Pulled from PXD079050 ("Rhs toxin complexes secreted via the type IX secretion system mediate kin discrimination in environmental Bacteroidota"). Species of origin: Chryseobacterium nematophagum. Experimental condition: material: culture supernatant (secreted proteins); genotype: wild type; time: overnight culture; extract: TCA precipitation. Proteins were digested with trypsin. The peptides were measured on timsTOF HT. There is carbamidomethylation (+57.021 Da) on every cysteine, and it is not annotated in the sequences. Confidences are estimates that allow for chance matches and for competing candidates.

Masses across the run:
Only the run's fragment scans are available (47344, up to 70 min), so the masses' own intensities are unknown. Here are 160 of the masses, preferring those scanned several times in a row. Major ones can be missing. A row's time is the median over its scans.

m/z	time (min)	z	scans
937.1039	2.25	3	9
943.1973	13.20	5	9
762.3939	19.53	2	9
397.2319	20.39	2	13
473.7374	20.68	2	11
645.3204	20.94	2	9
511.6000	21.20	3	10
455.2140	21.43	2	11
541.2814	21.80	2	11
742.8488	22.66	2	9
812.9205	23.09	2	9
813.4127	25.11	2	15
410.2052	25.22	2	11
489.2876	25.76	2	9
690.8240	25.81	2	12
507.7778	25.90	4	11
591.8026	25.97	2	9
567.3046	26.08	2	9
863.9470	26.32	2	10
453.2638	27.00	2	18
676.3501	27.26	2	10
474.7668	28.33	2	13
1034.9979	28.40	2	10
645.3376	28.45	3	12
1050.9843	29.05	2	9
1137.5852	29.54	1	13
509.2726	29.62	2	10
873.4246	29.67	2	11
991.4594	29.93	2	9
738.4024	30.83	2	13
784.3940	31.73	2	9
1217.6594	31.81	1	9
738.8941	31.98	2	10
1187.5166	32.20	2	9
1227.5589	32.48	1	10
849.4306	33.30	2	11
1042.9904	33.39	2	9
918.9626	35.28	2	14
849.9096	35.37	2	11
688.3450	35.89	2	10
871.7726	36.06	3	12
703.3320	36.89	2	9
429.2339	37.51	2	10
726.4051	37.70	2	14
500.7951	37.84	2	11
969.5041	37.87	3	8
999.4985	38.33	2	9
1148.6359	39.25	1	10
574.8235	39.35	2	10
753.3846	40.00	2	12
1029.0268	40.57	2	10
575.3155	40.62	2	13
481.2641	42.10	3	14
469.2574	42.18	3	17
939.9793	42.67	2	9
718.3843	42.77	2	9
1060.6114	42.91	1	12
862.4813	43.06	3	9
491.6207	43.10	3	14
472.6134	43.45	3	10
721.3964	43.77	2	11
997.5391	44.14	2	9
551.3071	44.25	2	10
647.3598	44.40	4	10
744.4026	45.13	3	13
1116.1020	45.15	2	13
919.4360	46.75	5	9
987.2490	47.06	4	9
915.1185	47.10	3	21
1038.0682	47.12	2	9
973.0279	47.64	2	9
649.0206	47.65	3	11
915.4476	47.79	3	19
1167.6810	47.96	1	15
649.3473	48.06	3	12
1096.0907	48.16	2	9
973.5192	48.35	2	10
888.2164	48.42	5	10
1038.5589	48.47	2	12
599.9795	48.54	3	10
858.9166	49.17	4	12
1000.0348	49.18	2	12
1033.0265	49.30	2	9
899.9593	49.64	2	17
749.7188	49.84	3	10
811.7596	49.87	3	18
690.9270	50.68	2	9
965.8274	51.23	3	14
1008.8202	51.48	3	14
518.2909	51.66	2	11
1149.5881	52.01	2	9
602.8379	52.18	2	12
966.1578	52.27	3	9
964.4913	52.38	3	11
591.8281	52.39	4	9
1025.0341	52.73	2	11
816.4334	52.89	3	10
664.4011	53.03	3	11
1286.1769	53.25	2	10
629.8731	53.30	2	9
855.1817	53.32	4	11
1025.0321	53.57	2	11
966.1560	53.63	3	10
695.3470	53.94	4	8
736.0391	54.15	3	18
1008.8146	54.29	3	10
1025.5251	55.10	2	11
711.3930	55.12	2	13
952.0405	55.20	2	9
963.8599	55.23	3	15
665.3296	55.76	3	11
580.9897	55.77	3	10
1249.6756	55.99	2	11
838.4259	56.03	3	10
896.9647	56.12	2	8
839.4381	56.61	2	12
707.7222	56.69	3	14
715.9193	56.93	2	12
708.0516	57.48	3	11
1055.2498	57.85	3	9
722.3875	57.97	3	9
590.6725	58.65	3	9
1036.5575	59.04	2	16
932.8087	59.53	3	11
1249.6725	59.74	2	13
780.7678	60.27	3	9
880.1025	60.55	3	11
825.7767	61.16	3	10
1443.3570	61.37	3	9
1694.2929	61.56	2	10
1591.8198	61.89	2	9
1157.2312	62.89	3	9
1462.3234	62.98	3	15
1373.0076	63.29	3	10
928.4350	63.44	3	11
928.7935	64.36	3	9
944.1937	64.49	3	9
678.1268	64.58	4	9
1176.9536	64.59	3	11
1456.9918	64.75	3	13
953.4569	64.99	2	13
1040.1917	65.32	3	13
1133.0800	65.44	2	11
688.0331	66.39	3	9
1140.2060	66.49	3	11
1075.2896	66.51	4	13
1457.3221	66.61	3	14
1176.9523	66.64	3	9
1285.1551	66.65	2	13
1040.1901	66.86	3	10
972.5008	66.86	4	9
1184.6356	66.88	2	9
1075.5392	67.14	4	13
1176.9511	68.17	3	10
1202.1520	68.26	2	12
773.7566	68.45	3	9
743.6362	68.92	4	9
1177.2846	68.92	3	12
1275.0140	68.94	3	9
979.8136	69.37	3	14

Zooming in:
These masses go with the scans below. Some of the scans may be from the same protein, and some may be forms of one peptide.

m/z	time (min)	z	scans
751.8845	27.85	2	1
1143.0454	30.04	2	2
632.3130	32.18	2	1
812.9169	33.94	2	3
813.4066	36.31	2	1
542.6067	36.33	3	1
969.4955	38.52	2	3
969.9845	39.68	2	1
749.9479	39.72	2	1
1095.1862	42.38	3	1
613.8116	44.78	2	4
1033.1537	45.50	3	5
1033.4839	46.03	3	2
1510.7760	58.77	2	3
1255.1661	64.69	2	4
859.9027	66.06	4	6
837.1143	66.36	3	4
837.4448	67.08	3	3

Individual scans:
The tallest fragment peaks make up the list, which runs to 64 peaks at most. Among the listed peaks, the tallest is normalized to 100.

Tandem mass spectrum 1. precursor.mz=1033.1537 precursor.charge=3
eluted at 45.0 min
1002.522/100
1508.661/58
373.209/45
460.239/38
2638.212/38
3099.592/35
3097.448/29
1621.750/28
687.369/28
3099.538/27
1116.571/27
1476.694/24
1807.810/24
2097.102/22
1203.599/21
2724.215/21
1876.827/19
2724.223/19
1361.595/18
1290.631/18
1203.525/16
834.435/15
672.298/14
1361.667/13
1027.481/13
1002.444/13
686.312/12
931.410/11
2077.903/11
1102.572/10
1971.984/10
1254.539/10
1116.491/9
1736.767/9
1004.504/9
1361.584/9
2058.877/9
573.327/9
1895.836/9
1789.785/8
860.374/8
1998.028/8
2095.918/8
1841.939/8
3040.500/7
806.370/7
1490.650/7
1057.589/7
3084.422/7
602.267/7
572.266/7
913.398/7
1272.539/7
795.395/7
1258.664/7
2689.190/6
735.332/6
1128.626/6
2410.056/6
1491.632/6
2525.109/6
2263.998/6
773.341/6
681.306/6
First choice: IADSNANSSAANSSAFIDASSNPAFNLSPEK
Confidence: almost certain, 99%
Alternative assignments: none found
Explained peaks:
373.209 → y3
460.239 → y4
572.266 → b6
573.327 → y5
686.312 → b7
687.369 → y6
773.341 → b8
795.395 → y15++
834.435 → y7
860.374 → b9
913.398 → b10-H2O
931.410 → b10
1002.444 → b11
1002.522 → y9
1027.481 → prec-NH3+++
1116.491 → b12
1116.571 → y10
1203.525 → b13
1203.599 → y11
1272.539 → b14-H2O
1290.631 → y12
1361.595 → b15
1361.667 → y13
1476.694 → y14
1490.650 → b16-H2O
1491.632 → b16-NH3
1508.661 → b16
1621.750 → b17
1736.767 → b18
1789.785 → b19-H2O
1807.810 → b19
1876.827 → b20-H2O
2077.903 → b22-H2O
2095.918 → b22
2263.998 → b24
2525.109 → b26
2638.212 → b27
3097.448 → prec

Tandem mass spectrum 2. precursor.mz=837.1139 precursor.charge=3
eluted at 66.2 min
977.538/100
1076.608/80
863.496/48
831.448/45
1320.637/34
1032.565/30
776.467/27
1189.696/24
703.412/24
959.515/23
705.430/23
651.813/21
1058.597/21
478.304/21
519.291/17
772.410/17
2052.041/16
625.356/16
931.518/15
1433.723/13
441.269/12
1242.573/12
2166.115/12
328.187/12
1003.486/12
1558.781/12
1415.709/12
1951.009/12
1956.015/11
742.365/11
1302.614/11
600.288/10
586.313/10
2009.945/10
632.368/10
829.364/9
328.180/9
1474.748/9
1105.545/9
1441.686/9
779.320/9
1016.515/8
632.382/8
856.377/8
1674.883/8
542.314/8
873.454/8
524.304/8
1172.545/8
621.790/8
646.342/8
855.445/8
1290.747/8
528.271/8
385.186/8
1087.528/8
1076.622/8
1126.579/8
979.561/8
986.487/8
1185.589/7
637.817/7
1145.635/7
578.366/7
First choice: VDILTTETMTNTLVNSAQVFAIK
Confidence: almost certain, 99%
Alternative assignments: none found
Explained peaks:
328.187 → b3
441.269 → b4
478.304 → y4
524.304 → b5-H2O
542.314 → b5
625.356 → b6-H2O
705.430 → y6
772.410 → b7
776.467 → y7
831.448 → prec-NH3+++
855.445 → b8-H2O
863.496 → y8
873.454 → b8
977.538 → y9
986.487 → b9-H2O
1058.597 → y10-H2O
1076.608 → y10
1087.528 → b10-H2O
1105.545 → b10
1189.696 → y11
1290.747 → y12
1302.614 → b12-H2O
1320.637 → b12
1415.709 → b13-H2O
1433.723 → b13
1951.009 → y18-NH3
2052.041 → y19-NH3
Probable co-eluting peptide: MASILAGATTTAGSEITVEALSSVAR (3+, m/z 836.44): y5 519.291, y7 703.412, y9 931.518, y10 1032.565

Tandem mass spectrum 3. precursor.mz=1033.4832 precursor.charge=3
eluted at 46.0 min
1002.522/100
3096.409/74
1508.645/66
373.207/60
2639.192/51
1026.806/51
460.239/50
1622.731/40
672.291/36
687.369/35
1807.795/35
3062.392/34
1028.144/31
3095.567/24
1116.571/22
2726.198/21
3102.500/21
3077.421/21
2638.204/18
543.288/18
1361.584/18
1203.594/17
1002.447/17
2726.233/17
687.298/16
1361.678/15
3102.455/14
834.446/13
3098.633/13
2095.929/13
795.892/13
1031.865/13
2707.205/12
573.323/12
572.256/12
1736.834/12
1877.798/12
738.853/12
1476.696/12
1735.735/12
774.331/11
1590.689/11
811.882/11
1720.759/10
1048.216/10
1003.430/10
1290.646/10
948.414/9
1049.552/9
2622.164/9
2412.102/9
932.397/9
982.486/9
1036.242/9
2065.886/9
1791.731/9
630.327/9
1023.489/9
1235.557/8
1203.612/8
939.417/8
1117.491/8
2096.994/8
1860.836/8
Relative to scan 1, the neutral mass is about 0.99 Da heavier. The peaks in common include that scan's y6, y7, y9, y10, y11, y12, y13 and y14. Shifted by that mass: scan 1's b7 to 687.298, b8 to 774.331, b10 to 932.397, b11 to 1003.430, b12 to 1117.491.
First choice: IADSNAN(+0.98)SSAANSSAFIDASSNPAFNLSPEK
Confidence: about even, 55%
Alternative assignments: IADSN(+0.98)ANSSAANSSAFIDASSNPAFNLSPEK - about even, 40%
The peaks do not settle the modification site.
Explained peaks under the best match:
373.207 → y3
460.239 → y4
572.256 → b6
573.323 → y5
630.327 → int PAFNLS
687.298 → b7
687.369 → y6
738.853 → y14++
774.331 → b8
834.446 → y7
932.397 → b10
982.486 → y19-H2O++
1002.522 → y9
1003.430 → b11
1116.571 → y10
1117.491 → b12
1203.594 → y11
1290.646 → y12
1361.678 → y13
1476.696 → y14
1622.731 → b17
1720.759 → b18-NH3
1736.834 → y16
1791.731 → b19-NH3
1877.798 → b20-H2O
2412.102 → b25
2622.164 → b27-NH3
2639.192 → b27
2726.233 → b28

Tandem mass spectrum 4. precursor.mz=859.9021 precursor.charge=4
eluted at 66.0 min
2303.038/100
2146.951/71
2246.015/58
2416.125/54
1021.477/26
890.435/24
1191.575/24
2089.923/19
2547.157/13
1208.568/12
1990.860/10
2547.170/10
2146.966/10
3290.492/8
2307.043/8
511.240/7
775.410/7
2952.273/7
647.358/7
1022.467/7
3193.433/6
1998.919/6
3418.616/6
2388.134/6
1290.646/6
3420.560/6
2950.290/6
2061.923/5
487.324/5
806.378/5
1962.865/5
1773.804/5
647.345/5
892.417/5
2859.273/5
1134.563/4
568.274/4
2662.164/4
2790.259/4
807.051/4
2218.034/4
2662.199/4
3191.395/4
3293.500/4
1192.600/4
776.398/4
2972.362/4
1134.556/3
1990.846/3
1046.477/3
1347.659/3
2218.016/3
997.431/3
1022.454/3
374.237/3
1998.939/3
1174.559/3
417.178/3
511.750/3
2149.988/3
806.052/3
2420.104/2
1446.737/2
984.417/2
First choice: unidentified

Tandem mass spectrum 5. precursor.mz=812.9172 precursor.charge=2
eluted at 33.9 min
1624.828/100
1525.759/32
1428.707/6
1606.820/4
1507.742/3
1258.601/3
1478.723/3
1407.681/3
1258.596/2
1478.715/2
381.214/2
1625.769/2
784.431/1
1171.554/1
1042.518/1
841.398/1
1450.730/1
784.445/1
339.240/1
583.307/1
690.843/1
First choice: VPGISEEEFQKYAK
Confidence: almost certain, 99%
Alternative assignments: none found
Explained peaks:
381.214 → y3
583.307 → b6
784.431 → y6
841.398 → b8
1042.518 → y8
1171.554 → y9
1258.596 → y10
1407.681 → b12
1428.707 → y12
1450.730 → a13
1478.715 → b13
1507.742 → y13-H2O
1525.759 → y13
1624.828 → prec

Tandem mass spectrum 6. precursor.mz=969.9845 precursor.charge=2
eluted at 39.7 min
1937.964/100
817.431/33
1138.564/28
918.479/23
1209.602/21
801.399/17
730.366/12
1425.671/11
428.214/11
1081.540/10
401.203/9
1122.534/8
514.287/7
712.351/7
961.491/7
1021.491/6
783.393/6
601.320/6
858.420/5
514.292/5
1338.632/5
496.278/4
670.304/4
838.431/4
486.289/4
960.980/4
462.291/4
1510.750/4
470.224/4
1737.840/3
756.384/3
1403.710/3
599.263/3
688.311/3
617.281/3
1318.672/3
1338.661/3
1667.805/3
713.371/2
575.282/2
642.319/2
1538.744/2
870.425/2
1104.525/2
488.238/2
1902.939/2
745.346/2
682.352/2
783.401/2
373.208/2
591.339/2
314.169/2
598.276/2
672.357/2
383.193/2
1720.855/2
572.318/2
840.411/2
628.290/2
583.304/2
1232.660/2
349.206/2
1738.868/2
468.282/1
First choice: LSAELSQ(+0.98)AGYTPEELTTK
Confidence: almost certain, 99%
Alternative assignments: none found
Explained peaks:
314.169 → int AEL
349.206 → y3
373.208 → a4
383.193 → b4-H2O
401.203 → b4
462.291 → y4
486.289 → a5
496.278 → b5-H2O
514.287 → b5
583.304 → b6-H2O
591.339 → y5
601.320 → b6
712.351 → b7-H2O
730.366 → b7
783.393 → b8-H2O
801.399 → b8
817.431 → y7
840.411 → b9-H2O
858.420 → b9
918.479 → y8
960.980 → prec-H2O++
1021.491 → b10
1081.540 → y9
1104.525 → b11-H2O
1122.534 → b11
1138.564 → y10
1209.602 → y11
1338.632 → y12
1425.671 → y13
1538.744 → y14
1667.805 → y15

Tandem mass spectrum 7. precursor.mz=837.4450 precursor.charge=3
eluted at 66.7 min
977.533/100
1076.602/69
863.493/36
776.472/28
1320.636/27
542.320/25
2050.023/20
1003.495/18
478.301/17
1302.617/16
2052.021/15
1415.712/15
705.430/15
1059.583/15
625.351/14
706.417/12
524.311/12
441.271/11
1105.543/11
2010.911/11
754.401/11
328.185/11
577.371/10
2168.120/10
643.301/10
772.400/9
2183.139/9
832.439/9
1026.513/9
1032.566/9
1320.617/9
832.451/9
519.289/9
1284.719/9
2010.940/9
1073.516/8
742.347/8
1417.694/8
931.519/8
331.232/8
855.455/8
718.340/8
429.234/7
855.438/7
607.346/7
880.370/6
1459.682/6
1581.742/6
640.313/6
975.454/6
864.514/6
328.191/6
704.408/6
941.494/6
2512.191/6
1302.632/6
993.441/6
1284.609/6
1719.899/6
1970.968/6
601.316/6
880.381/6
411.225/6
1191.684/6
First choice: VDILTTETMTNTLVNSAQVFAIK selected as M+1
Confidence: highly likely, 90%
Alternative assignments: none found
Explained peaks:
328.185 → b3
331.232 → y3
441.271 → b4
478.301 → y4
524.311 → b5-H2O
542.320 → b5
577.371 → y5
625.351 → b6-H2O
705.430 → y6
754.401 → b7-H2O
772.400 → b7
776.472 → y7
855.438 → b8-H2O
863.493 → y8
977.533 → y9
1026.513 → y19-NH3++
1059.583 → y10-NH3
1076.602 → y10
1105.543 → b10
1302.632 → b12-H2O
1320.636 → b12
1415.712 → b13-H2O
1719.899 → y16-H2O
2052.021 → y19-NH3

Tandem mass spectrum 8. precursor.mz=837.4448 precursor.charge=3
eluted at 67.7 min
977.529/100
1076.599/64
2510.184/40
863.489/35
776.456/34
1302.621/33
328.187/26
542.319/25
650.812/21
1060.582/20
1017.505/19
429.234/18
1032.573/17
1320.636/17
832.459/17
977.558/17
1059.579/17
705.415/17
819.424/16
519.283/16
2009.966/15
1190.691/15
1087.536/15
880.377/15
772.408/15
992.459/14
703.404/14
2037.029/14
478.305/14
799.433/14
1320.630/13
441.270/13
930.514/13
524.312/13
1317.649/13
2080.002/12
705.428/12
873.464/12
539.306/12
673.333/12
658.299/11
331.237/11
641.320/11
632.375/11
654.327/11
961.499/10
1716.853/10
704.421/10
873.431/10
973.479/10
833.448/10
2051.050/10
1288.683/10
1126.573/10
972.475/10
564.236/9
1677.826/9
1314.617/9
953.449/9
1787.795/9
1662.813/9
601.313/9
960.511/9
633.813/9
First choice: VDILTTETMTNTLVNSAQVFAIK selected as M+1
Confidence: highly likely, 85%
Alternative assignments: none found
Explained peaks:
328.187 → b3
331.237 → y3
441.270 → b4
478.305 → y4
524.312 → b5-H2O
542.319 → b5
705.428 → y6
772.408 → b7
776.456 → y7
863.489 → y8
873.464 → b8
960.511 → y9-NH3
977.529 → y9
1059.579 → y10-NH3
1060.582 → y10-NH3 iso1
1076.599 → y10
1087.536 → b10-H2O
1302.621 → b12-H2O
1320.636 → b12
1716.853 → b16-NH3
2051.050 → y19-H2O

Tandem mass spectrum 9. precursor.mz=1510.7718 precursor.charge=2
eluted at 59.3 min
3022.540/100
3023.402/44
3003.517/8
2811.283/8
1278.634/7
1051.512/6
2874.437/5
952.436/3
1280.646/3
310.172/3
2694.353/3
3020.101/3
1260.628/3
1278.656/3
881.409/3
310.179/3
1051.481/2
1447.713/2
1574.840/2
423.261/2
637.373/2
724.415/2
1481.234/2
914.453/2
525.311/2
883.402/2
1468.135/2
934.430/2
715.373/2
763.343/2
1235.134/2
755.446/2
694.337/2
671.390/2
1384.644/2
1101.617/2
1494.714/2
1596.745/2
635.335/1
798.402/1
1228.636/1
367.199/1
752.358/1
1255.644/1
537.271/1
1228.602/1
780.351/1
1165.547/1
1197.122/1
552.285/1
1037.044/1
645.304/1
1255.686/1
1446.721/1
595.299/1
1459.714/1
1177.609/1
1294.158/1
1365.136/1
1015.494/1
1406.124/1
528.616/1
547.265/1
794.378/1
First choice: GSFTATGASTAVNIPAPTGMTSLYSITIYK
Confidence: highly likely, 90%
Alternative assignments: none found
Explained peaks:
310.179 → y2
423.261 → y3
724.415 → y6
752.358 → a9
780.351 → b9
881.409 → b10
934.430 → b11-H2O
952.436 → b11
1051.512 → b12
1165.547 → b13
1228.636 → y24++
1260.628 → b14-H2O
1278.634 → b14
1446.721 → b16
1574.840 → y14
2694.353 → b28-NH3
2874.437 → b29

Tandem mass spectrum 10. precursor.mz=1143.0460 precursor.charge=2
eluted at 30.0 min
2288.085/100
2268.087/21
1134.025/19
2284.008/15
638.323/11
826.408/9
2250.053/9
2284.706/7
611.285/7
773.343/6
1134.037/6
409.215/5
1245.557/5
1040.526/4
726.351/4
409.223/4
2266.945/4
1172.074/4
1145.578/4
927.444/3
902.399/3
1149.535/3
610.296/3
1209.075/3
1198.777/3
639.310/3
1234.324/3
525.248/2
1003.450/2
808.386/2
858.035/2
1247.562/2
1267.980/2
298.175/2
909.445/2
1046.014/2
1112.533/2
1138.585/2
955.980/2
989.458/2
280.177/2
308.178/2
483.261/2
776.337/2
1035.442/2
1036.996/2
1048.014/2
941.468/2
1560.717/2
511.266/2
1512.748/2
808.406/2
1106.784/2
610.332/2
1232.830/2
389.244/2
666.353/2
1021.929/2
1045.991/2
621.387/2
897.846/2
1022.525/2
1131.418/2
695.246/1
First choice: GHITTQSTTLNQTQ(+0.98)YSFNSR
Confidence: highly likely, 90%
Alternative assignments: none found
Explained peaks:
280.177 → a3
409.223 → b4
610.296 → y5
610.332 → a6
638.323 → b6
773.343 → y6
808.386 → b8-H2O
826.408 → b8
902.399 → y7
909.445 → b9-H2O
927.444 → b9
989.458 → y17++
1003.450 → y8
1022.525 → b10-H2O
1036.996 → y18-H2O++
1040.526 → b10
1046.014 → y18++
1134.037 → prec-H2O++
1245.557 → y10
1512.748 → b14
1560.717 → y13

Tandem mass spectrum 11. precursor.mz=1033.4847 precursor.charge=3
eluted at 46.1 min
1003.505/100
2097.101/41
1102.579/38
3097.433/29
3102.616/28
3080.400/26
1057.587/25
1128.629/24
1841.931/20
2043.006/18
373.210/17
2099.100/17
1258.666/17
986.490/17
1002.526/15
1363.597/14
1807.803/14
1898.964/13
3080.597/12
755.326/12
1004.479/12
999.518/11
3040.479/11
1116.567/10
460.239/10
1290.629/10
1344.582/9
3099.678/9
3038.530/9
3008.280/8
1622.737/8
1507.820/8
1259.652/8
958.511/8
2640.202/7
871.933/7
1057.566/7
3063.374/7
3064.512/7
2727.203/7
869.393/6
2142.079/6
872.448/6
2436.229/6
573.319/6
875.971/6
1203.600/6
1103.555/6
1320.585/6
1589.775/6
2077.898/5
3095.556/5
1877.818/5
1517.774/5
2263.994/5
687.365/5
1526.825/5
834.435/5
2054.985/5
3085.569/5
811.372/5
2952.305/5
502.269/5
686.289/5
First choice: IADSNANSSAANSSAFIDASSNPAFNLSPEK selected as M+1
Confidence: about even, 45%
Alternative assignments: IADSNAN(+0.98)SSAANSSAFIDASSNPAFNLSPEK - less likely, 15%; IADSNANSSAAN(+0.98)SSAFIDASSNPAFNLSPEK - less likely, 15%; IADSN(+0.98)ANSSAANSSAFIDASSNPAFNLSPEK - less likely, 10%
Explained peaks under the best match:
373.210 → y3
460.239 → y4
573.319 → y5
687.365 → y6
755.326 → b8-H2O
834.435 → y7
1002.526 → y9
1116.567 → y10
1203.600 → y11
1290.629 → y12
1589.775 → y15
1807.803 → b19
1877.818 → b20-NH3
2077.898 → b22-H2O
2263.994 → b24
3097.433 → prec

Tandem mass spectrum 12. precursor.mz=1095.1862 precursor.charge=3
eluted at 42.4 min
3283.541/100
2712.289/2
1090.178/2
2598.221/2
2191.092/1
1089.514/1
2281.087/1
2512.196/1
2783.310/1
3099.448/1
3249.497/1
First choice: IADSNANSSAAN(+0.98)SSAFIDASSNPAFNLSPEKGK
Confidence: less likely, 15%
Alternative assignments: IADSNANSSAANSSAFIDASSNPAFN(+0.98)LSPEKGK - less likely, 15%; IADSNAN(+0.98)SSAANSSAFIDASSNPAFNLSPEKGK - less likely, 10%; IADSNANSSAANSSAFIDASSN(+0.98)PAFNLSPEKGK - less likely, 10%
The peaks do not settle the modification site.
Explained peaks under the best match:
1089.514 → prec-NH3+++
2598.221 → y26
2712.289 → y27
2783.310 → y28
3099.448 → y31
3283.541 → prec

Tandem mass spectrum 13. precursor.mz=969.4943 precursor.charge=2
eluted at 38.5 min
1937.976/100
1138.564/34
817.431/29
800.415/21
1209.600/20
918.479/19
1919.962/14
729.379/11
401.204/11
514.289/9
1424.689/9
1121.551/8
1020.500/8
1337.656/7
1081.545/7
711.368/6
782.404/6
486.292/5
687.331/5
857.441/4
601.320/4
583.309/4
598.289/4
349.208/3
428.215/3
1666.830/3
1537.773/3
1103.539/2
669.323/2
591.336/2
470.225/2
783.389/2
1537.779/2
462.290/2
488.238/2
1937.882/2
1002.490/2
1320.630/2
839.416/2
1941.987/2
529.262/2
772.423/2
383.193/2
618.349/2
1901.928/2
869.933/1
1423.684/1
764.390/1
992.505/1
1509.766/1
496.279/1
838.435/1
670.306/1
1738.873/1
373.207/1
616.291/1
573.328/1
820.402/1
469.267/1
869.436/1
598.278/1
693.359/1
Relative to scan 6, the neutral mass is about 0.98 Da lighter. The peaks in common include scan 6's y3, y4, y5, y7, y8, y9, y10 and y11. Shifted by that mass: that scan's b7 to 729.379, b8 to 800.415, b9 to 857.441, b10 to 1020.500, b11 to 1121.551.
First choice: LSAELSQAGYTPEELTTK
Confidence: almost certain, 99%
Alternative assignments: none found
Explained peaks:
349.208 → y3
373.207 → a4
383.193 → b4-H2O
401.204 → b4
462.290 → y4
486.292 → a5
496.279 → b5-H2O
514.289 → b5
573.328 → y5-H2O
583.309 → b6-H2O
591.336 → y5
601.320 → b6
711.368 → b7-H2O
729.379 → b7
772.423 → a8
782.404 → b8-H2O
783.389 → b8-NH3
800.415 → b8
817.431 → y7
839.416 → b9-H2O
857.441 → b9
869.436 → y16++
869.933 → y16++ iso1
918.479 → y8
992.505 → a10
1002.490 → b10-H2O
1020.500 → b10
1081.545 → y9
1103.539 → b11-H2O
1121.551 → b11
1138.564 → y10
1209.600 → y11
1320.630 → y12-NH3
1337.656 → y12
1424.689 → y13
1537.773 → y14
1666.830 → y15
1937.976 → prec

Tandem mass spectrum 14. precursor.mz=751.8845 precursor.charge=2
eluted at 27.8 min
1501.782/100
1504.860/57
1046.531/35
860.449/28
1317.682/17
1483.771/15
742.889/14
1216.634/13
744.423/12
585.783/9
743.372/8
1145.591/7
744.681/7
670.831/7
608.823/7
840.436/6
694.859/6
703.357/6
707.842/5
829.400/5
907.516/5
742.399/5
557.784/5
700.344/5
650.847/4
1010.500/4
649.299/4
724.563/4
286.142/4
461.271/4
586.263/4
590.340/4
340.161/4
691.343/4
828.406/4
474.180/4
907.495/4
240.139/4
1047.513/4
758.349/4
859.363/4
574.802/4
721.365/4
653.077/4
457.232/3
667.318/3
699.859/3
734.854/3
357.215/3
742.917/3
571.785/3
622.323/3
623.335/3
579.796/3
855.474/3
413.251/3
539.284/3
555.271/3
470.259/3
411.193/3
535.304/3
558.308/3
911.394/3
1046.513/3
First choice: NATAVWN(+0.98)GNIKEGK
Confidence: highly likely, 95%
Alternative assignments: none found
Explained peaks:
340.161 → b4-H2O
413.251 → int GNIK
457.232 → b5
461.271 → y4
608.823 → y11++
694.859 → y13++
742.889 → prec-H2O++
743.372 → prec-NH3++
758.349 → b7
860.449 → y8
911.394 → b9-H2O
1046.531 → y9
1145.591 → y10
1216.634 → y11
1317.682 → y12

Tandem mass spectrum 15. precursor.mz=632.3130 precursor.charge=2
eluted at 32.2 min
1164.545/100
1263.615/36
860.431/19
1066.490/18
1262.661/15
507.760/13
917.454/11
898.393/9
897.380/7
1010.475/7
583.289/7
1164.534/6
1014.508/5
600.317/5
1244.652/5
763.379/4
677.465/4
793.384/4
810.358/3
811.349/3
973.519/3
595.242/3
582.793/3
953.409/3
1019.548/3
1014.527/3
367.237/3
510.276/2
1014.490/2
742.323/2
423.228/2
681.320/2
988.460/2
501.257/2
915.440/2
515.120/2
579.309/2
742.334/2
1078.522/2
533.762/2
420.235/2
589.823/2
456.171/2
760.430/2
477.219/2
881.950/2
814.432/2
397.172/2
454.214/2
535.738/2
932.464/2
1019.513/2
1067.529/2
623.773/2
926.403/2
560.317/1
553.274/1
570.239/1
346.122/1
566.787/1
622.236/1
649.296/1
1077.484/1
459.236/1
Relative to scan 5, this peptide measures about 361.21 Da lighter. Shifted by that mass: that scan's y6 to 423.228 (y3 here), y8 to 681.320 (y5 here), y9 to 810.358 (y6 here), y10 to 897.380 (y7 here), y13 to 1164.545 (y10 here).
First choice: VPGISEEEFQ(+0.98)K
Confidence: more likely than not, 70%
Alternative assignments: none found
Explained peaks:
367.237 → b4
397.172 → y6-NH3++
423.228 → y3
681.320 → y5
810.358 → y6
897.380 → y7
988.460 → b9
1010.475 → y8
1164.545 → y10
1263.615 → prec

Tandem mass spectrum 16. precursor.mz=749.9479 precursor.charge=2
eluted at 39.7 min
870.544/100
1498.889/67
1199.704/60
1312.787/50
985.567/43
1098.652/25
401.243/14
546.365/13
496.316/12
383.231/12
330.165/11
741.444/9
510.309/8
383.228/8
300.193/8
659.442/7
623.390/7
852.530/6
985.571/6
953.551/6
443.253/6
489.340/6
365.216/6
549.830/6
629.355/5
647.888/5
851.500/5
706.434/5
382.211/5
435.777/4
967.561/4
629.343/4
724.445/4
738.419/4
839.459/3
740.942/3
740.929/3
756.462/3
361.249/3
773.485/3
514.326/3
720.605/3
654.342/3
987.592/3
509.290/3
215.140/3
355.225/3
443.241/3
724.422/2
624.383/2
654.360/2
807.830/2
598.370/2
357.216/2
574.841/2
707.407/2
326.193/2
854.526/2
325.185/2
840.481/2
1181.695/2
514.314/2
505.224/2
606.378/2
First choice: SVITLDPNIGKITK
Confidence: almost certain, 99%
Alternative assignments: none found
Explained peaks:
215.140 → int IT
300.193 → b3
330.165 → int TLD
361.249 → y3
382.211 → int PNIG
383.228 → b4-H2O
401.243 → b4
435.777 → y8++
443.253 → int ITLD
489.340 → y4
496.316 → b5-H2O
514.326 → b5
546.365 → y5
549.830 → y10++
623.390 → int PNIGKI
629.355 → b6
647.888 → y12-H2O++
659.442 → y6
706.434 → y13++
740.942 → prec-H2O++
741.444 → prec-NH3++
756.462 → y7-NH3
773.485 → y7
852.530 → y8-H2O
870.544 → y8
967.561 → y9-H2O
985.567 → y9
1098.652 → y10
1181.695 → y11-H2O
1199.704 → y11
1312.787 → y12
1498.889 → prec

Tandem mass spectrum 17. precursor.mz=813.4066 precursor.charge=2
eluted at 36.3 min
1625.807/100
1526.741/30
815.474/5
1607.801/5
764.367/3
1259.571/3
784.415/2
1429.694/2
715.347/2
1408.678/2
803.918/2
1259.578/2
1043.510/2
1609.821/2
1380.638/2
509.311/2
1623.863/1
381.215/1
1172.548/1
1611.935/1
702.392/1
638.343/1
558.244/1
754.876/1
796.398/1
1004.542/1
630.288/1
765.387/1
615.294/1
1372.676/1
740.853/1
Compared with scan 5, the neutral mass is about 0.98 Da heavier. The peaks in common include scan 5's y3. Moved by the same mass: that scan's b12 to 1408.678, y8 to 1043.510, y9 to 1172.548, y10 to 1259.578, y12 to 1429.694.
First choice: VPGISEEEFQ(+0.98)KYAK
Confidence: almost certain, 98%
Alternative assignments: none found
Explained peaks:
381.215 → y3
509.311 → y4
630.288 → y10++
638.343 → y5
715.347 → y12++
754.876 → y13-H2O++
1043.510 → y8
1172.548 → y9
1259.578 → y10
1372.676 → y11
1408.678 → b12
1429.694 → y12
1526.741 → y13
1625.807 → prec

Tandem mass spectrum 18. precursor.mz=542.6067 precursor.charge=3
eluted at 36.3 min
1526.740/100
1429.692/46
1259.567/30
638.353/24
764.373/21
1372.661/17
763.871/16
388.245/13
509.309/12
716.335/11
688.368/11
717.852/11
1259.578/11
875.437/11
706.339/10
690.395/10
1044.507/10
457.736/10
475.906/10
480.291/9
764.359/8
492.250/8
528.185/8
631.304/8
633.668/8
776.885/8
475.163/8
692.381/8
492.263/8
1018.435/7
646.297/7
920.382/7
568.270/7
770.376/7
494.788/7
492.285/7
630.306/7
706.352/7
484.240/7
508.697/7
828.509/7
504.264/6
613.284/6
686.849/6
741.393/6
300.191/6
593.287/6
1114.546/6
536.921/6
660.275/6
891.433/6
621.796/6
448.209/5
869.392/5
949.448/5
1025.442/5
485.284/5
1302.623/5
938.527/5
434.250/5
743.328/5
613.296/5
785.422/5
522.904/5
The same neutral mass as scan 17, at another charge and at about the same time. Recurring here: scan 17's y4, y5, y10, y11, y12 and y13.
First choice: VPGISEEEFQ(+0.98)KYAK
Confidence: almost certain, 99%
Alternative assignments: none found
Explained peaks:
457.736 → y7++
484.240 → int PGISE
492.250 → int Q(+0.98)KYA
492.285 → y4-NH3
509.309 → y4
613.284 → int PGISEE
638.353 → y5
706.339 → y12-H2O++
763.871 → y13++
764.373 → y13++ iso1
785.422 → y6
1259.578 → y10
1372.661 → y11
1429.692 → y12
1526.740 → y13

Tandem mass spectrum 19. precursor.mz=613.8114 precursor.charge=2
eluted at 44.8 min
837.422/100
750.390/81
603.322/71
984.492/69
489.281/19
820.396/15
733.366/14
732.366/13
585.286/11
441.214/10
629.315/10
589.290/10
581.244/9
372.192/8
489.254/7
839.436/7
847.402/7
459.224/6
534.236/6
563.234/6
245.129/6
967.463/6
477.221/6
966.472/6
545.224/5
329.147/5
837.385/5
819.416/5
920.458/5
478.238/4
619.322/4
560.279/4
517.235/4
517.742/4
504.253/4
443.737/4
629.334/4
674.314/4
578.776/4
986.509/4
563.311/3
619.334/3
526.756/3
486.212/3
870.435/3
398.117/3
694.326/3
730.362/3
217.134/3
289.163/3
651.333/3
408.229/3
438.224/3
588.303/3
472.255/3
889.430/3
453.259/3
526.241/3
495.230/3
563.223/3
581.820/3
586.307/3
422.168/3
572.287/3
First choice: ELFSFNSLNR
Confidence: almost certain, 99%
Alternative assignments: none found
Explained peaks:
289.163 → y2
372.192 → b3-H2O
459.224 → b4-H2O
472.255 → y4-NH3
489.281 → y4
603.322 → y5
733.366 → y6-NH3
750.390 → y6
819.416 → y7-H2O
820.396 → y7-NH3
837.422 → y7
920.458 → b8-H2O
967.463 → y8-NH3
984.492 → y8

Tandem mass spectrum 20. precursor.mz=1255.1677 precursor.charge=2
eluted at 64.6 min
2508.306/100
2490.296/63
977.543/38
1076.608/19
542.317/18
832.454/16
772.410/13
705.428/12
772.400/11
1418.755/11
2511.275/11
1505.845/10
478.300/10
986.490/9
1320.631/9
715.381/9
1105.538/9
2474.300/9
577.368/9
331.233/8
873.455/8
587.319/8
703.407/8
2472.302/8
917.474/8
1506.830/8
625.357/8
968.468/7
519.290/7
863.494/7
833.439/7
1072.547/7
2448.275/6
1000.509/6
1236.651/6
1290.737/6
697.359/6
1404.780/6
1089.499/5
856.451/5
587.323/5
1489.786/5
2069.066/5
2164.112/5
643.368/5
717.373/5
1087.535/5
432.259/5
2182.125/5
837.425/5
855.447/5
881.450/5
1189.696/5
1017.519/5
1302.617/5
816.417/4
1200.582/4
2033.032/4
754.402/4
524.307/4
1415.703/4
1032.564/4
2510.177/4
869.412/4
The same neutral mass as scan 2, at another charge, but 2 min earlier. Shared peaks include that scan's b12, y4, y6, y8, y9, y10, y11 and y12.
First choice: VDILTTETMTNTLVNSAQVFAIK
Confidence: almost certain, 99%
Alternative assignments: none found
Explained peaks:
331.233 → y3
478.300 → y4
524.307 → b5-H2O
542.317 → b5
577.368 → y5
625.357 → b6-H2O
643.368 → b6
705.428 → y6
754.402 → b7-H2O
772.410 → b7
855.447 → b8-H2O
856.451 → b8-H2O iso1
863.494 → y8
873.455 → b8
977.543 → y9
986.490 → b9-H2O
1076.608 → y10
1087.535 → b10-H2O
1105.538 → b10
1189.696 → y11
1290.737 → y12
1302.617 → b12-H2O
1320.631 → b12
1404.780 → y13
1415.703 → b13-H2O
1505.845 → y14
2069.066 → y19
2164.112 → y20-H2O
2182.125 → y20
Probable co-eluting peptide: MASILAGATTTAGSEITVEALSSVAR (2+, m/z 1254.16): y5 519.290, b6 587.319, y7 703.407, b8 715.381, y8 832.454, b10 917.474, y10 1032.564, y15 1489.786

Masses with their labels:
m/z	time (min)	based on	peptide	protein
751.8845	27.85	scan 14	NATAVWN(+0.98)GNIKEGK	OsmC family peroxiredoxin (A0A3M7LFJ7)
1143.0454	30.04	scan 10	GHITTQSTTLNQTQ(+0.98)YSFNSR	OsmC family peroxiredoxin (A0A3M7LFJ7)
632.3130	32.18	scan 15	VPGISEEEFQ(+0.98)K (uncertain)	OsmC family peroxiredoxin (A0A3M7LFJ7), if the peptide is right
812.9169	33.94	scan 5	VPGISEEEFQKYAK	OsmC family peroxiredoxin (A0A3M7LFJ7)
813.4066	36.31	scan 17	VPGISEEEFQ(+0.98)KYAK	OsmC family peroxiredoxin (A0A3M7LFJ7)
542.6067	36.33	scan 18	VPGISEEEFQ(+0.98)KYAK	OsmC family peroxiredoxin (A0A3M7LFJ7)
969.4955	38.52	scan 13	LSAELSQAGYTPEELTTK	OsmC family peroxiredoxin (A0A3M7LFJ7)
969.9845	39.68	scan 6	LSAELSQ(+0.98)AGYTPEELTTK	OsmC family peroxiredoxin (A0A3M7LFJ7)
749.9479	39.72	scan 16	SVITLDPNIGKITK	OsmC family peroxiredoxin (A0A3M7LFJ7)
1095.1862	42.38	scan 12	IADSNANSSAAN(+0.98)SSAFIDASSNPAFNLSPEKGK (only a guess)	Uncharacterized protein (A0A3M7LAU8), if the peptide is right
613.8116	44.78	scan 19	ELFSFNSLNR	Uncharacterized protein (A0A3M7L829)
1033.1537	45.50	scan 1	IADSNANSSAANSSAFIDASSNPAFNLSPEK	Uncharacterized protein (A0A3M7LAU8)
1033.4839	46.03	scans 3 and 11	IADSNAN(+0.98)SSAANSSAFIDASSNPAFNLSPEK (site uncertain)	Uncharacterized protein (A0A3M7LAU8)
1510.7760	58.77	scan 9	GSFTATGASTAVNIPAPTGMTSLYSITIYK	Uncharacterized protein (A0A3M7LAU8)
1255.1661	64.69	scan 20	VDILTTETMTNTLVNSAQVFAIK	Uncharacterized protein (A0A3M7LAU8)
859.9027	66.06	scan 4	not assigned	-
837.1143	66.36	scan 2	VDILTTETMTNTLVNSAQVFAIK	Uncharacterized protein (A0A3M7LAU8)
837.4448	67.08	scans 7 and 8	VDILTTETMTNTLVNSAQVFAIK selected as M+1	Uncharacterized protein (A0A3M7LAU8)

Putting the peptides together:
- Scans 1, 2, 3, 7, 8, 9, 11 and 20: 3 peptides of Uncharacterized protein (D1632_06710, A0A3M7LAU8). These scans cover residues 30-60 and 148-200 of its 247 residues. Scan 12 may belong here too.
- Scans 5, 6, 10, 13, 14, 16, 17 and 18: 5 peptides of OsmC family peroxiredoxin (D1632_03025, A0A3M7LFJ7). These scans cover residues 4-37, 62-93 and 102-115 of its 138 residues. Scan 15 may belong here too.